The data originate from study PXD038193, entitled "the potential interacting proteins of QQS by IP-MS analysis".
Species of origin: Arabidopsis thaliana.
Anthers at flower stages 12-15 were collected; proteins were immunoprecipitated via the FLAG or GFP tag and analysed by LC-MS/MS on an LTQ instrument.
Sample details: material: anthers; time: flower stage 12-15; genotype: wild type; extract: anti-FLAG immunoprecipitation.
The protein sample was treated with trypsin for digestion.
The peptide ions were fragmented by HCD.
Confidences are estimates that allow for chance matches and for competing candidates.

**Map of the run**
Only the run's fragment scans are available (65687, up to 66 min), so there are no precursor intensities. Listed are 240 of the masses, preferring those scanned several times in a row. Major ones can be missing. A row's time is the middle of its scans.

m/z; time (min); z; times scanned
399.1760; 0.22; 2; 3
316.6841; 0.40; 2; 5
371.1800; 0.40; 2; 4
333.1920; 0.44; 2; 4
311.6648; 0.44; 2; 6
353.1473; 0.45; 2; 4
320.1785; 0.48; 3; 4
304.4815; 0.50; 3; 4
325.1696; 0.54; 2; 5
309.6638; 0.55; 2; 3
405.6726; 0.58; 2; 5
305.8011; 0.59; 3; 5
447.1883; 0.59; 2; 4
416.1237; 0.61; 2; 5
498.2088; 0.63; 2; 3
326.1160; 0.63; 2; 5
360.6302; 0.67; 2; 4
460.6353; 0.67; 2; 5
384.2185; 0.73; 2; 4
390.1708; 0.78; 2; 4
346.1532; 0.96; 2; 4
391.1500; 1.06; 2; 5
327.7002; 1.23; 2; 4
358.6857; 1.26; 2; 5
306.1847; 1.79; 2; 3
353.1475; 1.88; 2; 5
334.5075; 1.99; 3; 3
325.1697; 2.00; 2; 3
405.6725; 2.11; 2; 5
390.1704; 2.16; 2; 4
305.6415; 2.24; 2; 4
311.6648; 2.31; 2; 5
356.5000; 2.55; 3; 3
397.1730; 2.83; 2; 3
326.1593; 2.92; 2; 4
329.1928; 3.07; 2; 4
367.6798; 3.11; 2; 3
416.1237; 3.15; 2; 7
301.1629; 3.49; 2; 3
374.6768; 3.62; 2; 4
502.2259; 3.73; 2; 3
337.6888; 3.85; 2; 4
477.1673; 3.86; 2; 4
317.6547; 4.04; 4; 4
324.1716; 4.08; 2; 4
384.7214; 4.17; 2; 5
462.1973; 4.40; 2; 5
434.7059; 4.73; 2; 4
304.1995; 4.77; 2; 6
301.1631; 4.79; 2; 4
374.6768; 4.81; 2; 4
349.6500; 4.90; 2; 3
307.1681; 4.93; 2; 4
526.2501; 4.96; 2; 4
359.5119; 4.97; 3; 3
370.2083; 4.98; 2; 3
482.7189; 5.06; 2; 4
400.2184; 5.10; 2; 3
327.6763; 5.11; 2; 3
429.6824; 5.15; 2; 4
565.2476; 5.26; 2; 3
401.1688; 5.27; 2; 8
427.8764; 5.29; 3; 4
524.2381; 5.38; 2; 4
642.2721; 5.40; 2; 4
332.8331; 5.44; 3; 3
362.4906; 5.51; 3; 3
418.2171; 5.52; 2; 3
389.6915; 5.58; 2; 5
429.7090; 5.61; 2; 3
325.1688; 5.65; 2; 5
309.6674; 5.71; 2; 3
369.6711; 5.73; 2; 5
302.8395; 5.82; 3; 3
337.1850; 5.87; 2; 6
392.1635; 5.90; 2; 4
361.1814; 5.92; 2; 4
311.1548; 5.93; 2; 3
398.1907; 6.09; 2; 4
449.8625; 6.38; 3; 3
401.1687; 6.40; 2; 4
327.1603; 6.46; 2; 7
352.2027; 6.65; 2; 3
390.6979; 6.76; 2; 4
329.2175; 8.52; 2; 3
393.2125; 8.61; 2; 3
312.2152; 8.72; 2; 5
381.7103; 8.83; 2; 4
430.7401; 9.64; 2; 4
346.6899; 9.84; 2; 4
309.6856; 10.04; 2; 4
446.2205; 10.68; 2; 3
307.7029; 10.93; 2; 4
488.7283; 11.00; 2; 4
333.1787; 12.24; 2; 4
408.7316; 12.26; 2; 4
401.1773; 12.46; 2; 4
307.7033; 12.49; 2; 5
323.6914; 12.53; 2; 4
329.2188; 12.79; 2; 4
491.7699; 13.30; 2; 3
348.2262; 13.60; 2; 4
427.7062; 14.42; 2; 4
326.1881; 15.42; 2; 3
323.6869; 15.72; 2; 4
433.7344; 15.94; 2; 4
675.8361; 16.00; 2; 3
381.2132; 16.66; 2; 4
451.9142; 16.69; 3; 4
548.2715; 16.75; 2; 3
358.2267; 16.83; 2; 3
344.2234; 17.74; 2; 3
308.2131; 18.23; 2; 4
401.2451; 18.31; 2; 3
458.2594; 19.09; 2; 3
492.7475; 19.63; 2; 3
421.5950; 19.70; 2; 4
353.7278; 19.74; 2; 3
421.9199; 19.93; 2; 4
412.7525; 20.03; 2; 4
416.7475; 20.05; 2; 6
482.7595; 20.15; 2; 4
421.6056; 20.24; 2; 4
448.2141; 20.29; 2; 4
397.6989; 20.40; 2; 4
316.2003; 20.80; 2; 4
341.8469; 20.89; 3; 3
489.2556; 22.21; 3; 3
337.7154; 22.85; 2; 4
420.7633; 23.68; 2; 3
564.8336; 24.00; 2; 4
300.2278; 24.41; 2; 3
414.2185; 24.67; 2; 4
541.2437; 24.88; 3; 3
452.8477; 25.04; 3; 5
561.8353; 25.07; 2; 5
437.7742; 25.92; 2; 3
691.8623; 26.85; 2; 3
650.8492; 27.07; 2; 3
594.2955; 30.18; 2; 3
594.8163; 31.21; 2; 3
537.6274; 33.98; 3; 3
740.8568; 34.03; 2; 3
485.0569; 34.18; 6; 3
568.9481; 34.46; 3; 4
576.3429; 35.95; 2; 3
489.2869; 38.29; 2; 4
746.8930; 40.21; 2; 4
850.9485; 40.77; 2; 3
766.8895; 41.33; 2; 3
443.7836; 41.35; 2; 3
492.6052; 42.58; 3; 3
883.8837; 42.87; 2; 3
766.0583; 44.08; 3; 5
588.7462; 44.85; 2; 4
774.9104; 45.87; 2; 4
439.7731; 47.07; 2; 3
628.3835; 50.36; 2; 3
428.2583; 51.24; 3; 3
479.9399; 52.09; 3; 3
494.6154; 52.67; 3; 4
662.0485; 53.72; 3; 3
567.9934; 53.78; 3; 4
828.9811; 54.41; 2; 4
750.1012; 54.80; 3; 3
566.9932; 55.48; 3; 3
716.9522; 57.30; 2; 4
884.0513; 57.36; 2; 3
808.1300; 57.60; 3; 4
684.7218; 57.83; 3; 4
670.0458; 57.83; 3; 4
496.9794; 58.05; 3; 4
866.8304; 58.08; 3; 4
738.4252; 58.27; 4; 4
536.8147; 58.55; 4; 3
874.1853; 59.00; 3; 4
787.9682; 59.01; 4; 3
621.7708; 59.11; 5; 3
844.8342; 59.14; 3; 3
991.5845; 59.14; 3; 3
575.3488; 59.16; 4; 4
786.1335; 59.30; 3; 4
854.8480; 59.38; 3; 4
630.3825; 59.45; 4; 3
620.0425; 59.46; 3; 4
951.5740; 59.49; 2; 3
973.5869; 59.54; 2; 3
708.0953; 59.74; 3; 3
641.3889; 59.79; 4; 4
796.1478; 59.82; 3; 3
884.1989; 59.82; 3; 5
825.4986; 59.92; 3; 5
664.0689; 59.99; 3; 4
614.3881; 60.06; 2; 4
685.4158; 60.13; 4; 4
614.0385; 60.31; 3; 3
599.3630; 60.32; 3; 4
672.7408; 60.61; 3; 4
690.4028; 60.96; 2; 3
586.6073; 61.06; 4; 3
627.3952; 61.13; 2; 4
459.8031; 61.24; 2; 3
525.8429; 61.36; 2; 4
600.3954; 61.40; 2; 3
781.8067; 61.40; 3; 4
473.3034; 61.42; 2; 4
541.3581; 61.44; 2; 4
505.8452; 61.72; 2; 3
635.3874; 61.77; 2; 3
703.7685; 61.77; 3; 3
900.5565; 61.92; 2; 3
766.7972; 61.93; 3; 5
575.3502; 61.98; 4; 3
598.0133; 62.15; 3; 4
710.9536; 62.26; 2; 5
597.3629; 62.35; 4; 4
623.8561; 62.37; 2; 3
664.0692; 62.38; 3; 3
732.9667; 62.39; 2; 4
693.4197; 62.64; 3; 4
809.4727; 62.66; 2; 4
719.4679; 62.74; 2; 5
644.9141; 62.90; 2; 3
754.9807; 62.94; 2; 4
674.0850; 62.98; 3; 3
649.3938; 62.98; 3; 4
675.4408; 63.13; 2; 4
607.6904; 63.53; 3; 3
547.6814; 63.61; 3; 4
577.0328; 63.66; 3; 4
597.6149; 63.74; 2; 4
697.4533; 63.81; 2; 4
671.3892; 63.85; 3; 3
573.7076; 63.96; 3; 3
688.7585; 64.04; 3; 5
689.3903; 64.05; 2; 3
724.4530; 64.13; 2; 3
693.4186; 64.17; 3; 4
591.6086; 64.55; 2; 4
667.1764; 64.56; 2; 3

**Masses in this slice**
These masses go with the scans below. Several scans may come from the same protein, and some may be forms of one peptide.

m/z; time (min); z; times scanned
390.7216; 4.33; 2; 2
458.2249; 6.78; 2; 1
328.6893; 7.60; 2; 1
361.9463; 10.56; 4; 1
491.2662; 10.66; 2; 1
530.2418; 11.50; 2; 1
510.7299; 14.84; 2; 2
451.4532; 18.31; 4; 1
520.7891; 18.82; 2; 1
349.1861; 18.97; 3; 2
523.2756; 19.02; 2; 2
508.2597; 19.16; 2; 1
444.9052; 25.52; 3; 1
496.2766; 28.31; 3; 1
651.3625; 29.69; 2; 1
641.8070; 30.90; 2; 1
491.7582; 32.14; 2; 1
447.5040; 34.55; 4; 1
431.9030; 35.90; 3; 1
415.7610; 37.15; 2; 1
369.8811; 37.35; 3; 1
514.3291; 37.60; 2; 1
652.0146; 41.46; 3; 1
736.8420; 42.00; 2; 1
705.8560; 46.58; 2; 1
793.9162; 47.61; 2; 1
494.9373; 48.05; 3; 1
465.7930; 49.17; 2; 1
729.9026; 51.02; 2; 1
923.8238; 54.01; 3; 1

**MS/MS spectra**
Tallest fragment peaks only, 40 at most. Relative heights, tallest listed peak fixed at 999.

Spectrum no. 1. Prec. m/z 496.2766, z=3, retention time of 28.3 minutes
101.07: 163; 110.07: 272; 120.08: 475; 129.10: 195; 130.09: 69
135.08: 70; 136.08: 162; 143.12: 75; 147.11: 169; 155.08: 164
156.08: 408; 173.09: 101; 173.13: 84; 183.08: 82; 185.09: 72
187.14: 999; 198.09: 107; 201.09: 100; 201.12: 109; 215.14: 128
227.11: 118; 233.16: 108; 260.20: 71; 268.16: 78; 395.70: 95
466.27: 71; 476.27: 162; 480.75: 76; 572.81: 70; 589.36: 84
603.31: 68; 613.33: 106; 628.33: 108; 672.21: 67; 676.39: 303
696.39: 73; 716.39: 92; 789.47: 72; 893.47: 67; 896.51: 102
Peptide: TIQAIGLHANIQAH (high)
Matched peaks: [(156.08, "y1"), (227.11, "y2"), (395.70, "y7^2"), (480.75, "y9^2"), (572.81, "y11^2"), (215.14, "b2"), (628.33, "y12-NH3^2"), (187.14, "a2"), (101.07, "immonium Q"), (110.07, "immonium H")]

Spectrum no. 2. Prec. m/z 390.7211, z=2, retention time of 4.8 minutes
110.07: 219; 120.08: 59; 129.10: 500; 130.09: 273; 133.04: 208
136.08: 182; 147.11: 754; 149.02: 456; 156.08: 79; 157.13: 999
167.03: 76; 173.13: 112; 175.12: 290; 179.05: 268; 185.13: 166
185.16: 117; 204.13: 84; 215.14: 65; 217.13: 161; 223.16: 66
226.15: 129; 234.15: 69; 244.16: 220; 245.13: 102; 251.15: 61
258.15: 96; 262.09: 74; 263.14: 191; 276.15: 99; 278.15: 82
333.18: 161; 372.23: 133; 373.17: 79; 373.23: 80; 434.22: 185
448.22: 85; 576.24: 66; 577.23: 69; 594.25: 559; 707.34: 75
Peptide: HLASPAGK (high)
Matched peaks: [(147.11, "y1"), (204.13, "y2"), (251.15, "b2"), (129.10, "y1-H2O"), (130.09, "y1-NH3"), (258.15, "y3-NH3"), (223.16, "a2"), (110.07, "immonium H")]

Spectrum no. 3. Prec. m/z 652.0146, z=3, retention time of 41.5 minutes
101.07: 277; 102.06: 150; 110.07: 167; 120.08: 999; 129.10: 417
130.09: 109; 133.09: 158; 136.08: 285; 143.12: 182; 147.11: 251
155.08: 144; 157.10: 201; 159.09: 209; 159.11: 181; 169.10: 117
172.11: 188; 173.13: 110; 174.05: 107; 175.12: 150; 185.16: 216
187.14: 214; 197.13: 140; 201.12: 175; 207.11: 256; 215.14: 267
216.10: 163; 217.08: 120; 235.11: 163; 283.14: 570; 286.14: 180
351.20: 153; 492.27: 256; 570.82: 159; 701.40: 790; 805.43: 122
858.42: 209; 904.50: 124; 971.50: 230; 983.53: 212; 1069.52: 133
Peptide: KEDDLVTGLPGQPPVNFK (low)
Matched peaks: [(147.11, "y1"), (701.40, "y6"), (351.20, "y6^2"), (983.53, "y9"), (492.27, "y9^2"), (858.42, "b8"), (971.50, "b9"), (129.10, "y1-H2O"), (130.09, "y1-NH3"), (283.14, "internal-PGQ"), (101.07, "immonium Q"), (102.06, "immonium E"), (120.08, "immonium F")]

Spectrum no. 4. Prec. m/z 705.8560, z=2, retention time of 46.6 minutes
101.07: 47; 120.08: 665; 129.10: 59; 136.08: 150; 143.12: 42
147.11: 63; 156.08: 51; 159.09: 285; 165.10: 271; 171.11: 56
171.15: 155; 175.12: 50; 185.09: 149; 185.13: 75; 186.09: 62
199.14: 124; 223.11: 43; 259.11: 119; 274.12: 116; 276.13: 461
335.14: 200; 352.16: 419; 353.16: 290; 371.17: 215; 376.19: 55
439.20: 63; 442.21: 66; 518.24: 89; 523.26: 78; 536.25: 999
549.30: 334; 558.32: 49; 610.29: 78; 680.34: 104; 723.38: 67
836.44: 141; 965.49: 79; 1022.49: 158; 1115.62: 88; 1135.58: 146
Peptide: FQLGEGVMPASFK (very high)
Matched peaks: [(147.11, "y1"), (549.30, "y5"), (680.34, "y6"), (836.44, "y8"), (1022.49, "y10"), (1135.58, "y11"), (276.13, "b2"), (129.10, "y1-H2O"), (259.11, "b2-NH3"), (101.07, "immonium Q"), (120.08, "immonium F")]

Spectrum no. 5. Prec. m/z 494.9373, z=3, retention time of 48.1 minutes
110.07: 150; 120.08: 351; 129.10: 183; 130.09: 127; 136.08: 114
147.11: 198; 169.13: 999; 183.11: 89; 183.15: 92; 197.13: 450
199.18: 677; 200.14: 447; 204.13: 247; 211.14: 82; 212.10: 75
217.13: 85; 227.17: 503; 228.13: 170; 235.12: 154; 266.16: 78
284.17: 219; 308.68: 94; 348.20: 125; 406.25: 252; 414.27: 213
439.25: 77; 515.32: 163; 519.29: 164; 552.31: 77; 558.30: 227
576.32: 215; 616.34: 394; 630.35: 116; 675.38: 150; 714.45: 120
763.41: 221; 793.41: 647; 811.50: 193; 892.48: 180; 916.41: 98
Peptide: NIILLMDSHLEGK (high)
Matched peaks: [(147.11, "y1"), (204.13, "y2"), (916.41, "y8"), (228.13, "b2"), (129.10, "y1-H2O"), (130.09, "y1-NH3"), (200.14, "a2"), (110.07, "immonium H")]

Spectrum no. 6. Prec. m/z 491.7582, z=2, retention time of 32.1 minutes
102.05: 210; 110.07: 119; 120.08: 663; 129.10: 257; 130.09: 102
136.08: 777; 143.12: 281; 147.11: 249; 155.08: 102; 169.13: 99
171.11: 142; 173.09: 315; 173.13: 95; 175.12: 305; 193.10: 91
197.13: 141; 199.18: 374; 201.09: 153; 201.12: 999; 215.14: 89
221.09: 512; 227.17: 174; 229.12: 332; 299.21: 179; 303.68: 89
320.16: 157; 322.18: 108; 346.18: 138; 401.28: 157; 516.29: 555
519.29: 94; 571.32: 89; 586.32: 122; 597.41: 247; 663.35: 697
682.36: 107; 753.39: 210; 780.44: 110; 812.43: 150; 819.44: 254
Peptide: YGVFGLGNR (very high)
Matched peaks: [(175.12, "y1"), (346.18, "y3"), (516.29, "y5"), (663.35, "y6"), (819.44, "y8"), (221.09, "b2"), (320.16, "b3"), (193.10, "a2"), (143.12, "internal-GL-CO"), (171.11, "internal-GL"), (120.08, "immonium F"), (136.08, "immonium Y")]

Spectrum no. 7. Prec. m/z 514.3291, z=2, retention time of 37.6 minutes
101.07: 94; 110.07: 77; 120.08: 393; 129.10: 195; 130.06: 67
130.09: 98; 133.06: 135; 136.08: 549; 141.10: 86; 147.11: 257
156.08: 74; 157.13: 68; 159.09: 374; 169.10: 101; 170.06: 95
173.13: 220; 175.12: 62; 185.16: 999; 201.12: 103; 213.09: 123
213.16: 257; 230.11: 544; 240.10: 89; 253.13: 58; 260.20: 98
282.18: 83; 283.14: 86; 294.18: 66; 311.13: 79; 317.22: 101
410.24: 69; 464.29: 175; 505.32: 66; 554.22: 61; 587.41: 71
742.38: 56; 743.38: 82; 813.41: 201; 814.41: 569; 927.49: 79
Peptide: QQAILLTLK (high)
Matched peaks: [(147.11, "y1"), (260.20, "y2"), (587.41, "y5"), (129.10, "y1-H2O"), (130.09, "y1-NH3"), (240.10, "b2-NH3"), (311.13, "b3-NH3"), (101.07, "a1"), (505.32, "precursor-H2O^2")]
Probable second peptide in the scan: VIAYDFGIK, charge 2, m/z 513.29; its peaks: b2 213.16, y3 317.22, y4 464.29, y6 742.38, y7 813.41

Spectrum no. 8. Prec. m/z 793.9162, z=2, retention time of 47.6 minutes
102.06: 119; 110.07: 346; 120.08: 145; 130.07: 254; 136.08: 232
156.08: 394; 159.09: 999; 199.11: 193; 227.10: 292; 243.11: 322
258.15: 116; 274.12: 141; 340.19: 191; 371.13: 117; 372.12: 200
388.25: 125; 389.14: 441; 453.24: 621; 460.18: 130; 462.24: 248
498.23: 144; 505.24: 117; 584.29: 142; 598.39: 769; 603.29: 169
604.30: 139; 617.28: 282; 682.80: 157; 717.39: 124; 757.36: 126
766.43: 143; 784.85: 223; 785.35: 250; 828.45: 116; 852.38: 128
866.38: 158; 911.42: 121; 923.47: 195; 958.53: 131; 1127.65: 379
Peptide: WSDAPSTMIPIIQK (high)
Matched peaks: [(388.25, "y3"), (598.39, "y5"), (1127.65, "y10"), (274.12, "b2"), (389.14, "b3"), (460.18, "b4"), (258.15, "y2-NH3"), (371.13, "b3-H2O"), (159.09, "immonium W")]

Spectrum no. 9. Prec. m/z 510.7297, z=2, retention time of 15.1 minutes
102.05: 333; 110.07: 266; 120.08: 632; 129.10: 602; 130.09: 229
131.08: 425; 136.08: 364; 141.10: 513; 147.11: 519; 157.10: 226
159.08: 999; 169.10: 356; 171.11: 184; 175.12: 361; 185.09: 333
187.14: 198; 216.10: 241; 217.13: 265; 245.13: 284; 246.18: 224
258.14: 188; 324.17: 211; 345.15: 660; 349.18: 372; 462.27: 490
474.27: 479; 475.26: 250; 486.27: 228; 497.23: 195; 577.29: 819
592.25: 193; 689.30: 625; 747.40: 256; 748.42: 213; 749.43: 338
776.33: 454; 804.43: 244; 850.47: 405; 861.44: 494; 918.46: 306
Peptide: FPSPGEAC[Carbamidomethyl]R (very high)
Matched peaks: [(175.12, "y1"), (592.25, "y5"), (689.30, "y6"), (345.15, "y6^2"), (776.33, "y7"), (245.13, "b2"), (217.13, "a2"), (102.05, "immonium E"), (120.08, "immonium F")]
Probable second peptide in the scan: TGGGGLDLSSR, charge 2, m/z 510.26; its peaks: b2 159.08, b3 216.10, y3 349.18, y4 462.27, y5 577.29, y9 861.44, y10 918.46

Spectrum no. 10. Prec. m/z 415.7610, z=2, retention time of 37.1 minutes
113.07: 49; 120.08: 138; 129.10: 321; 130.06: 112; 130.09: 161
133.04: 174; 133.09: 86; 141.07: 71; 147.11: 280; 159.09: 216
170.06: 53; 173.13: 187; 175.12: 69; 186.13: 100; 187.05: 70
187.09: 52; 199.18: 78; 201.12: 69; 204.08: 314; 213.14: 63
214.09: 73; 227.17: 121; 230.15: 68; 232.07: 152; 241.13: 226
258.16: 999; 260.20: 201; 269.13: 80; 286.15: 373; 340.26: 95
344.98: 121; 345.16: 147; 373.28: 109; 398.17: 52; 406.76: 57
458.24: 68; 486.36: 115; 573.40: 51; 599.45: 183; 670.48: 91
Peptide: C[Carbamidomethyl]ALLLLK (very high)
Matched peaks: [(147.11, "y1"), (260.20, "y2"), (373.28, "y3"), (486.36, "y4"), (599.45, "y5"), (670.48, "y6"), (232.07, "b2"), (345.16, "b3"), (458.24, "b4"), (129.10, "y1-H2O"), (130.09, "y1-NH3"), (133.04, "a1"), (204.08, "a2"), (406.76, "precursor-H2O^2"), (340.26, "internal-LLL")]

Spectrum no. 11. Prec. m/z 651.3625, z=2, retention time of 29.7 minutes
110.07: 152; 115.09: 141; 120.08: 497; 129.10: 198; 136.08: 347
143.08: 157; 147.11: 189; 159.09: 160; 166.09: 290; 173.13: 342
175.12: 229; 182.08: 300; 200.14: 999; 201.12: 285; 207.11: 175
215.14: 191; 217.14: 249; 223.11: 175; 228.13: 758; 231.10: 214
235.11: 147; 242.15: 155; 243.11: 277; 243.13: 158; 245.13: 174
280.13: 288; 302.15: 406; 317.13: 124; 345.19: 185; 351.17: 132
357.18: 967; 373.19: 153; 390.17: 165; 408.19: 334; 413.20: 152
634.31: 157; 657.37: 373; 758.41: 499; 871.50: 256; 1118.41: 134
Peptide: SLTELTGSPQLR (high)
Matched peaks: [(175.12, "y1"), (657.37, "y6"), (758.41, "y7"), (871.50, "y8"), (201.12, "b2"), (413.20, "b4-H2O"), (173.13, "a2")]

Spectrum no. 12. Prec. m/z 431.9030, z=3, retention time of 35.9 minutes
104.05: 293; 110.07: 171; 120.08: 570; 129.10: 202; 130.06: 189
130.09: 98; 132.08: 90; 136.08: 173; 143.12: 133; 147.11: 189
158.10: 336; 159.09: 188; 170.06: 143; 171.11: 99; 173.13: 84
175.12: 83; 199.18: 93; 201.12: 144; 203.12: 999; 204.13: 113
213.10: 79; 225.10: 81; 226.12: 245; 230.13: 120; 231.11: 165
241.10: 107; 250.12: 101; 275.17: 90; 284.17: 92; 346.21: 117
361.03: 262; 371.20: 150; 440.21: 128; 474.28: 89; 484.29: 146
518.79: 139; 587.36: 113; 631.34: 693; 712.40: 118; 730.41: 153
Peptide: WAPQVDILSHK (very high)
Matched peaks: [(147.11, "y1"), (284.17, "y2"), (371.20, "y3"), (484.29, "y4"), (712.40, "y6"), (518.79, "y9^2"), (129.10, "y1-H2O"), (130.09, "y1-NH3"), (230.13, "a2"), (110.07, "immonium H"), (159.09, "immonium W")]

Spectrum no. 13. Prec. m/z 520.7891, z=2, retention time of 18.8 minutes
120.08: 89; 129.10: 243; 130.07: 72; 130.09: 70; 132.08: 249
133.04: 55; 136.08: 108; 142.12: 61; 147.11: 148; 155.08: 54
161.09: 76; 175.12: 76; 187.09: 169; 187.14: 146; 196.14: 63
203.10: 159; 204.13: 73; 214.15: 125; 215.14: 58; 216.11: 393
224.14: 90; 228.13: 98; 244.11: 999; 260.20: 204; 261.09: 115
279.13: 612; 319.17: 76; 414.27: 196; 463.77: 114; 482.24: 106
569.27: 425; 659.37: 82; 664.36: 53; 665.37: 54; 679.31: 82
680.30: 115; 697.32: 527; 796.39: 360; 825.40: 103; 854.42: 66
Peptide: GGPGLEVVQGK (high)
Matched peaks: [(147.11, "y1"), (204.13, "y2"), (659.37, "y6"), (463.77, "y9^2"), (129.10, "y1-H2O"), (130.09, "y1-NH3")]

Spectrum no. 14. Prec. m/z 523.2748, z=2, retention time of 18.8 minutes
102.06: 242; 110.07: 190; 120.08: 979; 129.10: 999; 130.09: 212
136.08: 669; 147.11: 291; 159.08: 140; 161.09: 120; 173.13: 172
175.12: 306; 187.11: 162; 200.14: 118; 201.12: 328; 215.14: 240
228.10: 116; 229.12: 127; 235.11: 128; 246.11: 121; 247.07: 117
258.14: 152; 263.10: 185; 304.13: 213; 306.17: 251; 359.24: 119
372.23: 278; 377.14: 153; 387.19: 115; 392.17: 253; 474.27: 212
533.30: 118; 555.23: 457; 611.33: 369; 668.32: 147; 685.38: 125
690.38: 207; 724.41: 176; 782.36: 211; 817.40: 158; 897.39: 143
Peptide: ASYLHDLAR (very high)
Matched peaks: [(175.12, "y1"), (359.24, "y3"), (474.27, "y4"), (611.33, "y5"), (306.17, "y5^2"), (724.41, "y6"), (159.08, "b2"), (304.13, "b3-H2O"), (110.07, "immonium H"), (136.08, "immonium Y")]

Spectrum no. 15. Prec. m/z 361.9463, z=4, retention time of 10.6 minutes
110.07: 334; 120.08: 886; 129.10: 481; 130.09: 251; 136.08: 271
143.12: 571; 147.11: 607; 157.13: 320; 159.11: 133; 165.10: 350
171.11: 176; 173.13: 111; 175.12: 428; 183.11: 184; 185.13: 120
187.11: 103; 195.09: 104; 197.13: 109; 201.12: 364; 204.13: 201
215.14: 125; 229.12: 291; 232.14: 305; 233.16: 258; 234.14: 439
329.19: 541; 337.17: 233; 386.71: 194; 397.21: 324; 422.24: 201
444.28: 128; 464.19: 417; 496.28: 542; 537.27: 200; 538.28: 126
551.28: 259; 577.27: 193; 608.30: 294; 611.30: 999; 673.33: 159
Peptide: LEHGVHVVSGTPGR (high)
Matched peaks: [(175.12, "y1"), (232.14, "y2"), (329.19, "y3"), (165.10, "y3^2"), (673.33, "b6"), (337.17, "b6^2"), (386.71, "b7^2"), (215.14, "a2"), (110.07, "immonium H")]

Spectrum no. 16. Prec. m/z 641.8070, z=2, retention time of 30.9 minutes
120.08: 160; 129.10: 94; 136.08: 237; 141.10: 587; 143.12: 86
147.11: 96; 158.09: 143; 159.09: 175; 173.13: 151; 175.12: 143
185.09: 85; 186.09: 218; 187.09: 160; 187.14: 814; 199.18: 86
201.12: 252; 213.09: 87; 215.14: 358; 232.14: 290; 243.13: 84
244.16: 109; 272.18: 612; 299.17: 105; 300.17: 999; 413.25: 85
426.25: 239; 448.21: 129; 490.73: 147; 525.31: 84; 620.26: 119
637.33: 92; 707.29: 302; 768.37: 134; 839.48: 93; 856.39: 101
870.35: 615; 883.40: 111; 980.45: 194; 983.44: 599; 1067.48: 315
Peptide: IWIYSGDTDGR (very high)
Matched peaks: [(175.12, "y1"), (232.14, "y2"), (448.21, "y4"), (620.26, "y6"), (707.29, "y7"), (870.35, "y8"), (983.44, "y9"), (300.17, "b2"), (413.25, "b3"), (158.09, "y1-NH3"), (272.18, "a2"), (136.08, "immonium Y"), (159.09, "immonium W")]

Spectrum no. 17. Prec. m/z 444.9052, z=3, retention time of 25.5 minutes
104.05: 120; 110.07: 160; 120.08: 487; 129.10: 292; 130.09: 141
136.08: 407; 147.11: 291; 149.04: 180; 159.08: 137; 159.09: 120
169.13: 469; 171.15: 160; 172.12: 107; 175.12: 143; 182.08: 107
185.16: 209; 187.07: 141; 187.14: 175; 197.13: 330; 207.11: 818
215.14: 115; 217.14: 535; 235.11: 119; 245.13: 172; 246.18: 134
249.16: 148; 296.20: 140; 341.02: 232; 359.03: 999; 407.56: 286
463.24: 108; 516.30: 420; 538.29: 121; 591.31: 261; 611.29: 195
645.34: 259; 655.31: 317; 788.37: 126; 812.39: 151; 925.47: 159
Peptide: IHVTC[Carbamidomethyl]ALVYEK (high)
Matched peaks: [(147.11, "y1"), (538.29, "y4"), (611.29, "b5"), (129.10, "y1-H2O"), (130.09, "y1-NH3"), (110.07, "immonium H"), (136.08, "immonium Y")]

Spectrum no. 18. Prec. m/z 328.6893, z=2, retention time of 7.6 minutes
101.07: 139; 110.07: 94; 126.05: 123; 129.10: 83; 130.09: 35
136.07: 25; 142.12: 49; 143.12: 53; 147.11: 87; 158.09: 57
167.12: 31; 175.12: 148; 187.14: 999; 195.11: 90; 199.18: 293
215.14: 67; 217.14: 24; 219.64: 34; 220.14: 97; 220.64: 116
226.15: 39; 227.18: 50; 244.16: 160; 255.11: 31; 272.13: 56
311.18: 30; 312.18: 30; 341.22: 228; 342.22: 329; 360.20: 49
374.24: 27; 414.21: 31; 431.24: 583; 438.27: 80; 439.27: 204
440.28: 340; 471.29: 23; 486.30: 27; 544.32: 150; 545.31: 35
Peptide: NAPGLGK (high)
Matched peaks: [(147.11, "y1"), (374.24, "y4"), (471.29, "y5"), (129.10, "y1-H2O"), (130.09, "y1-NH3"), (158.09, "a2")]

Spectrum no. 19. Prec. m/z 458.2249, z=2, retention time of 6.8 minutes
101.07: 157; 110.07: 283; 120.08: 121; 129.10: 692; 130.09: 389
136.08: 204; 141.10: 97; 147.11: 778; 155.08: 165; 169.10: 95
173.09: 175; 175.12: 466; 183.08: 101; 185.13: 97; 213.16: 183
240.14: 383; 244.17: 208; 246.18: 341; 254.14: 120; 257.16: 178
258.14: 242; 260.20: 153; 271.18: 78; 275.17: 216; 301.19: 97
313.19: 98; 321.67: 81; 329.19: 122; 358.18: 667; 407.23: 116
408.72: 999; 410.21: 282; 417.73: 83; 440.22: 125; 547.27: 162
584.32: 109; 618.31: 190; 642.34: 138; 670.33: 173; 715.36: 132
Peptide: EAPAAEAEK (very high)
Matched peaks: [(147.11, "y1"), (547.27, "y5"), (618.31, "y6"), (715.36, "y7"), (358.18, "y7^2"), (129.10, "y1-H2O"), (130.09, "y1-NH3"), (258.14, "y2-H2O"), (183.08, "b2-H2O"), (173.09, "a2")]

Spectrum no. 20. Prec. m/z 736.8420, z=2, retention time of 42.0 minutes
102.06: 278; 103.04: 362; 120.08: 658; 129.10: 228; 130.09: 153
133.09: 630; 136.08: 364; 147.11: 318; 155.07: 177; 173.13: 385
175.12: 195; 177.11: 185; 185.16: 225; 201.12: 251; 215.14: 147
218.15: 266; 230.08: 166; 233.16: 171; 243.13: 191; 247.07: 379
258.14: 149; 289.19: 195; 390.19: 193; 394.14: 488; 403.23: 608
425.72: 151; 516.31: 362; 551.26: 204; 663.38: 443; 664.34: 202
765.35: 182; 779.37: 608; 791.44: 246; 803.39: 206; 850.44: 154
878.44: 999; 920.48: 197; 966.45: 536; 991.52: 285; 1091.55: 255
Peptide: MDFIYEEELQR (very high)
Matched peaks: [(175.12, "y1"), (803.39, "y6"), (966.45, "y7"), (247.07, "b2"), (394.14, "b3"), (102.06, "immonium E"), (120.08, "immonium F"), (136.08, "immonium Y")]
Probable second peptide in the scan: LGEHNIDVLEGNEQFINAAK, charge 3, m/z 737.71; its peaks: y1 147.11, y2 218.15, y3 289.19, y4 403.23, y5 516.31, b5 551.26, y6 663.38, b6 664.34, b7 779.37, y7 791.44, b8 878.44, y8 920.48, b9 991.52, y10 1091.55

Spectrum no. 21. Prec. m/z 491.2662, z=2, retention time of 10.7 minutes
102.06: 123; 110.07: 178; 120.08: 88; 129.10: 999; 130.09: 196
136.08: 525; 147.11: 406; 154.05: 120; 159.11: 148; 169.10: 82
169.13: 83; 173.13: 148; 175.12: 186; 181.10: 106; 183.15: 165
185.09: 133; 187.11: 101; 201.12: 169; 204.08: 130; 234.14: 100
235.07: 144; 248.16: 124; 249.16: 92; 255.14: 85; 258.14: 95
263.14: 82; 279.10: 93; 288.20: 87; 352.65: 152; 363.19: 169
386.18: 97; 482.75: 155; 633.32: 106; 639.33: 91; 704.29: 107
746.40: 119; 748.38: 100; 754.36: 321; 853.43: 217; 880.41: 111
Peptide: KVDYLSEK (moderate); else KVDYISEK (very low)
Leucine and isoleucine cannot be told apart here.
Matched peaks (first sequence): [(147.11, "y1"), (363.19, "y3"), (639.33, "y5"), (754.36, "y6"), (853.43, "y7"), (129.10, "y1-H2O"), (130.09, "y1-NH3"), (258.14, "y2-H2O"), (482.75, "precursor-NH3^2"), (102.06, "immonium E"), (136.08, "immonium Y")]

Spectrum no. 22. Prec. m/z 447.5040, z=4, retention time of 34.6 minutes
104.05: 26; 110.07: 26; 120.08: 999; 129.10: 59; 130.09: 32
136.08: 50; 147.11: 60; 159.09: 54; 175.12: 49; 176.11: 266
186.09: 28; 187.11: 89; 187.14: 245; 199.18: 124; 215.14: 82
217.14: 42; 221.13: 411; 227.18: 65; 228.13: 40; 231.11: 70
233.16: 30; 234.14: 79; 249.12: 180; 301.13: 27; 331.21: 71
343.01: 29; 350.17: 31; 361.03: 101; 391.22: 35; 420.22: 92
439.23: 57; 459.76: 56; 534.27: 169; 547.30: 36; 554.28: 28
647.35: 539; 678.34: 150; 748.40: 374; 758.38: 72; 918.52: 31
Peptide: SLHRPDVLPVNDLGVR (very low); else AKERGVELVTEDLISK (very low)
More than one sequence is compatible with the scan.
Matched peaks (first sequence): [(175.12, "y1"), (331.21, "y3"), (918.52, "b8"), (459.76, "b8^2"), (748.40, "b14-H2O^2"), (391.22, "internal-HRP"), (110.07, "immonium H")]

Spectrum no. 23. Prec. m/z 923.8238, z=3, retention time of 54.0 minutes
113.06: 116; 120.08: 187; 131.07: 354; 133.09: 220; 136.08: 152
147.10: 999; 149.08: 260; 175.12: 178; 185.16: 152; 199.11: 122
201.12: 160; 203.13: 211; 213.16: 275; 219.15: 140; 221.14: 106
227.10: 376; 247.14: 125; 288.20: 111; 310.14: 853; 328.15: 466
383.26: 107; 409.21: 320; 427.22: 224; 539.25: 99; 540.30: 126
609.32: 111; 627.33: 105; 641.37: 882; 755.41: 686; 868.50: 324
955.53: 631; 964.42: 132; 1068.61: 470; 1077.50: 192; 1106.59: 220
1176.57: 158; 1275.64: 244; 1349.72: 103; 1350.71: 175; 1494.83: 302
Peptide: FVSLC[Carbamidomethyl]GGENLVVPETVLSLNPQQLR (very high)
Matched peaks: [(175.12, "y1"), (288.20, "y2"), (641.37, "y5"), (755.41, "y6"), (868.50, "y7"), (955.53, "y8"), (1068.61, "y9"), (1494.83, "y13"), (247.14, "b2"), (964.42, "b9"), (1077.50, "b10"), (1176.57, "b11"), (1275.64, "b12"), (219.15, "a2"), (185.16, "internal-LV-CO"), (199.11, "internal-PE-CO"), (201.12, "internal-SL"), (213.16, "internal-LV"), (227.10, "internal-PE"), (310.14, "internal-PET-H2O"), (328.15, "internal-PET"), (427.22, "internal-VPET"), (540.30, "internal-PETVL"), (627.33, "internal-PETVLS"), (120.08, "immonium F")]

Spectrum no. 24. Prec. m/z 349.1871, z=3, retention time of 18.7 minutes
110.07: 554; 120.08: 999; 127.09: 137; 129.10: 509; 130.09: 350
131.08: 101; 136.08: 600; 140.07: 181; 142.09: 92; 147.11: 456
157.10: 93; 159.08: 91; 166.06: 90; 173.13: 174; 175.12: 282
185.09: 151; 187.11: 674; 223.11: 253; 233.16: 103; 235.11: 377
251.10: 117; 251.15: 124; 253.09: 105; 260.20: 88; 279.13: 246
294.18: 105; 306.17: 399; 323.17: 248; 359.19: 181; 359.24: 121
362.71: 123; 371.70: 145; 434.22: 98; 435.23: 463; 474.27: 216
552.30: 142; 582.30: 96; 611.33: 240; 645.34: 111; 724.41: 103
The same neutral mass as scan 14, at another charge and at about the same time. Recurring here: scan 14's b2, y1, y3, y4, y5, y5^2 and y6.
Peptide: ASYLHDLAR (very high)
Matched peaks: [(175.12, "y1"), (359.24, "y3"), (474.27, "y4"), (611.33, "y5"), (306.17, "y5^2"), (724.41, "y6"), (362.71, "y6^2"), (159.08, "b2"), (131.08, "a2"), (110.07, "immonium H"), (136.08, "immonium Y")]

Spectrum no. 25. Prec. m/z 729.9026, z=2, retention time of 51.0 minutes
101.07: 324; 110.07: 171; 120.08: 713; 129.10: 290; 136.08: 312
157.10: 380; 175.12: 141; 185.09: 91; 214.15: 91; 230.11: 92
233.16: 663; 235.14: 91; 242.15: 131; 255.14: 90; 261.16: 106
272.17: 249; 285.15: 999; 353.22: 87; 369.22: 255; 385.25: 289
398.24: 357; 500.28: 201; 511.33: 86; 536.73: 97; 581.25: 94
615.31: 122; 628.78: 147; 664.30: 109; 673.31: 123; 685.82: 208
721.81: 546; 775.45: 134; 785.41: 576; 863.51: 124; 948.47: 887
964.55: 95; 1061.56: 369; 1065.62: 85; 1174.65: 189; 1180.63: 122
Peptide: GVQLLYGLDDLPR (very high)
Matched peaks: [(175.12, "y1"), (272.17, "y2"), (385.25, "y3"), (500.28, "y4"), (615.31, "y5"), (785.41, "y7"), (948.47, "y8"), (1061.56, "y9"), (1174.65, "y10"), (157.10, "b2"), (285.15, "b3"), (398.24, "b4"), (511.33, "b5"), (255.14, "y2-NH3"), (129.10, "a2"), (214.15, "internal-QL-CO"), (242.15, "internal-QL"), (101.07, "immonium Q"), (136.08, "immonium Y")]

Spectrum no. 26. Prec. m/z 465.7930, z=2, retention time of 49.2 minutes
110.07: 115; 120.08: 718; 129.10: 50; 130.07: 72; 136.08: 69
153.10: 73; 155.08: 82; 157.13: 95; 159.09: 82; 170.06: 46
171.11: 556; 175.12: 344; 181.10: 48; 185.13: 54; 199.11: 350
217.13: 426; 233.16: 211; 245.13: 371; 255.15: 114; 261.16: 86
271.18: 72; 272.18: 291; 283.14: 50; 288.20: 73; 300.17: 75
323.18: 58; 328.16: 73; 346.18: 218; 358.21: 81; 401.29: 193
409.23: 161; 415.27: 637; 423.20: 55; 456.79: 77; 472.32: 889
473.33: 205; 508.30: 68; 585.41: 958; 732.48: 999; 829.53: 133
Peptide: TPFLALIR (very high)
Matched peaks: [(175.12, "y1"), (288.20, "y2"), (401.29, "y3"), (472.32, "y4"), (585.41, "y5"), (732.48, "y6"), (829.53, "y7"), (415.27, "y7^2"), (199.11, "b2"), (346.18, "b3"), (271.18, "y2-NH3"), (181.10, "b2-H2O"), (328.16, "b3-H2O"), (171.11, "a2"), (456.79, "precursor-H2O^2"), (157.13, "internal-LA-CO"), (185.13, "internal-LA"), (217.13, "internal-PF-CO"), (233.16, "internal-FL-CO"), (245.13, "internal-PF"), (261.16, "internal-FL"), (358.21, "internal-PFL"), (120.08, "immonium F")]

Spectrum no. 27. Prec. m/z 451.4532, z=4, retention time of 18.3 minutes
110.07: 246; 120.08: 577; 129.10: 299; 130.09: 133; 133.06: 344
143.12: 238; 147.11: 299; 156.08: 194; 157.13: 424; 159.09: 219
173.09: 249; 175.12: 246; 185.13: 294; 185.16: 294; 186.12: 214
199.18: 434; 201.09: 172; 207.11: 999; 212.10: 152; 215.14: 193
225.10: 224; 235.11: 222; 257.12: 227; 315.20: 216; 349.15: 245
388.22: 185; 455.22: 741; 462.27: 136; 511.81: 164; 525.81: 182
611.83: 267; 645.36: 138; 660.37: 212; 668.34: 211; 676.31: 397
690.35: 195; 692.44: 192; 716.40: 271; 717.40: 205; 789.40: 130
Peptide: SHNFTVSSMHGDMPQK (low)
Matched peaks: [(147.11, "y1"), (225.10, "b2"), (129.10, "y1-H2O"), (130.09, "y1-NH3"), (110.07, "immonium H"), (120.08, "immonium F")]

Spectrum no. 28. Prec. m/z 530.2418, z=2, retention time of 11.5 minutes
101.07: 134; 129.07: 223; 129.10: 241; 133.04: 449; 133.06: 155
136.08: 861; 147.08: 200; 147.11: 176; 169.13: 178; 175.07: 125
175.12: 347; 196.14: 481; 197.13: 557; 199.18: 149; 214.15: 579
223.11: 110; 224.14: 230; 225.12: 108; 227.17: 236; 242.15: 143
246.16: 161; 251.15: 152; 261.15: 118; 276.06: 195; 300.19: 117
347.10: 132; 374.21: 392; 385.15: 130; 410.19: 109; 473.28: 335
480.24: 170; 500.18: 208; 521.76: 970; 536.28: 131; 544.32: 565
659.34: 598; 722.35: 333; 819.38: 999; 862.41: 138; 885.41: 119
Peptide: SSYGEFQNK (high)
Matched peaks: [(147.11, "y1"), (261.15, "y2"), (536.28, "y4"), (722.35, "y6"), (885.41, "y7"), (175.07, "b2"), (129.10, "y1-H2O"), (147.08, "a2"), (101.07, "immonium Q"), (136.08, "immonium Y")]

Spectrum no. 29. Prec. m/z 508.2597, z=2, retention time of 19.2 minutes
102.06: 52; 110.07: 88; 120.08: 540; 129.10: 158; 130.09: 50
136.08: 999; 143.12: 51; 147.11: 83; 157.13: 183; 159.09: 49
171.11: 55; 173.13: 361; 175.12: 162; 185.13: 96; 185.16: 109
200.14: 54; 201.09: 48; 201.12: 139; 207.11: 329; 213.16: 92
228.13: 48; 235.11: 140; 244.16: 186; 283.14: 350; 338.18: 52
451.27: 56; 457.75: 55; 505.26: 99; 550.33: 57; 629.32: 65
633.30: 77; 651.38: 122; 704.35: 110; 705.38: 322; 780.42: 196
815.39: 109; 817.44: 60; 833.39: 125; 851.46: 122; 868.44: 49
Peptide: FYSISSSPK (very high)
Matched peaks: [(147.11, "y1"), (244.16, "y2"), (505.26, "y5"), (705.38, "y7"), (868.44, "y8"), (129.10, "y1-H2O"), (130.09, "y1-NH3"), (283.14, "a2"), (173.13, "internal-SI-CO"), (201.12, "internal-SI"), (120.08, "immonium F"), (136.08, "immonium Y")]

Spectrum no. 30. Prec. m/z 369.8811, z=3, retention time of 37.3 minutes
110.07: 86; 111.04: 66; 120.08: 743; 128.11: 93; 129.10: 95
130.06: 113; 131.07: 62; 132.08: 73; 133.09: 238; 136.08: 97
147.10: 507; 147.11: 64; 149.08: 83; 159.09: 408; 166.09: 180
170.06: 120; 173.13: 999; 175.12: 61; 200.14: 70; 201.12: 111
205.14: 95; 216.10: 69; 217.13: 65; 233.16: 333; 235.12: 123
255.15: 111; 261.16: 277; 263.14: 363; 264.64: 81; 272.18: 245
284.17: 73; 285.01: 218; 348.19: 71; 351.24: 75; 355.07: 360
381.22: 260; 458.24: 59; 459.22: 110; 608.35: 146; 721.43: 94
Peptide: SIWLNLPHK (very high)
Matched peaks: [(147.11, "y1"), (284.17, "y2"), (381.22, "y3"), (608.35, "y5"), (721.43, "y6"), (201.12, "b2"), (129.10, "y1-H2O"), (173.13, "a2"), (110.07, "immonium H"), (159.09, "immonium W")]

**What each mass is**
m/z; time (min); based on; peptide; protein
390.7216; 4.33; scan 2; HLASPAGK; ATR2
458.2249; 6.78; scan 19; EAPAAEAEK; PATL1
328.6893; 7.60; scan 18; NAPGLGK; PATL1
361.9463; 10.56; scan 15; LEHGVHVVSGTPGR; EIF4A3
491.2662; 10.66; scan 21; KVDYLSEK (I or L uncertain); EIF4A3
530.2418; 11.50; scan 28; SSYGEFQNK; PATL1 (or a close relative)
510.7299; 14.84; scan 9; FPSPGEAC[Carbamidomethyl]R; thiohydroximate-O-sulfate sulfate/sulfur-lyase (nitrile-forming) (A0A7G2EIY8)
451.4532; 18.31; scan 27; SHNFTVSSMHGDMPQK (uncertain); EIF4A3, if the peptide is right
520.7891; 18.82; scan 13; GGPGLEVVQGK; thiohydroximate-O-sulfate sulfate/sulfur-lyase (nitrile-forming) (A0A7G2EIY8)
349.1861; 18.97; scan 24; ASYLHDLAR; F18O14.25 (Q9LN45)
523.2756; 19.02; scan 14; ASYLHDLAR; F18O14.25 (Q9LN45)
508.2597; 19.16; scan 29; FYSISSSPK; ATR2
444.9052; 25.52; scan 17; IHVTC[Carbamidomethyl]ALVYEK; ATR2
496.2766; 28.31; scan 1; TIQAIGLHANIQAH; EIF4A3
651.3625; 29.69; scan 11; SLTELTGSPQLR; INVB
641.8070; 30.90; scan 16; IWIYSGDTDGR; SCPL35
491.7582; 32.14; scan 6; YGVFGLGNR; ATR2
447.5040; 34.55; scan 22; SLHRPDVLPVNDLGVR (only a guess); F18O14.25 (Q9LN45), if the peptide is right
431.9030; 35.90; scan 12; WAPQVDILSHK; UGT92A1
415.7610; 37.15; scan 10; C[Carbamidomethyl]ALLLLK; INVB
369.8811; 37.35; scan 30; SIWLNLPHK; UGT92A1
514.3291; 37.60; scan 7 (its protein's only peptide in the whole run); QQAILLTLK; AUG3 (rests on one peptide)
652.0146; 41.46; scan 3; KEDDLVTGLPGQPPVNFK (uncertain); SCPL35, if the peptide is right
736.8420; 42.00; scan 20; MDFIYEEELQR; ATR2
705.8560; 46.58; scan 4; FQLGEGVMPASFK; INVB
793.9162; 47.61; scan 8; WSDAPSTMIPIIQK; SCPL35
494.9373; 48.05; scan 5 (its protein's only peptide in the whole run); NIILLMDSHLEGK; BSK1 (rests on one peptide)
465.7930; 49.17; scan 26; TPFLALIR; F18O14.25 (Q9LN45)
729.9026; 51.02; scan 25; GVQLLYGLDDLPR; F18O14.25 (Q9LN45)
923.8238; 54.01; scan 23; FVSLC[Carbamidomethyl]GGENLVVPETVLSLNPQQLR; F18O14.25 (Q9LN45)

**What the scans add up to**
- Scans 1, 15 and 21: 3 peptides of Eukaryotic initiation factor 4A-III homolog (EIF4A3, Q94A52). These scans cover residues 122-135, 150-163 and 286-293 of its 408 residues. Scan 27 may belong here too.
- Scans 2, 6, 17, 20 and 29: 5 peptides of NADPH--cytochrome P450 reductase 2 (ATR2, Q9SUM3). These scans cover residues 199-207, 440-447, 490-498, 504-514 and 606-616 of its 711 residues.
- Scans 4, 10 and 11: 3 peptides of Probable alkaline/neutral invertase B (INVB, Q9SW48). These scans cover residues 55-66, 185-197 and 306-312 of its 571 residues.
- Scans 8 and 16: 2 peptides of Serine carboxypeptidase-like 35 (SCPL35, Q9LEY1). These scans cover residues 370-383 and 391-401 of its 480 residues. Scan 3 may belong here too.
- Scans 9 and 13: 2 peptides of thiohydroximate-O-sulfate sulfate/sulfur-lyase (nitrile-forming) (AT9943_LOCUS10409, A0A7G2EIY8). These scans cover residues 166-174 and 177-187 of its 329 residues.
- Scans 12 and 30: 2 peptides of UDP-glycosyltransferase 92A1 (UGT92A1, Q9LXV0). These scans cover residues 165-173 and 357-367 of its 488 residues.
- Scans 14, 23, 24, 25 and 26: 4 peptides of F18O14.25 (Q9LN45). These scans cover residues 170-177, 196-220, 229-237 and 296-308 of its 1314 residues. Scan 22 may belong here too.
- Scans 18, 19 and 28: 3 peptides of Patellin-1 (PATL1, Q56WK6). These scans cover residues 60-68, 321-329 and 375-381 of its 573 residues. 1 of the peptides could also come from a close relative.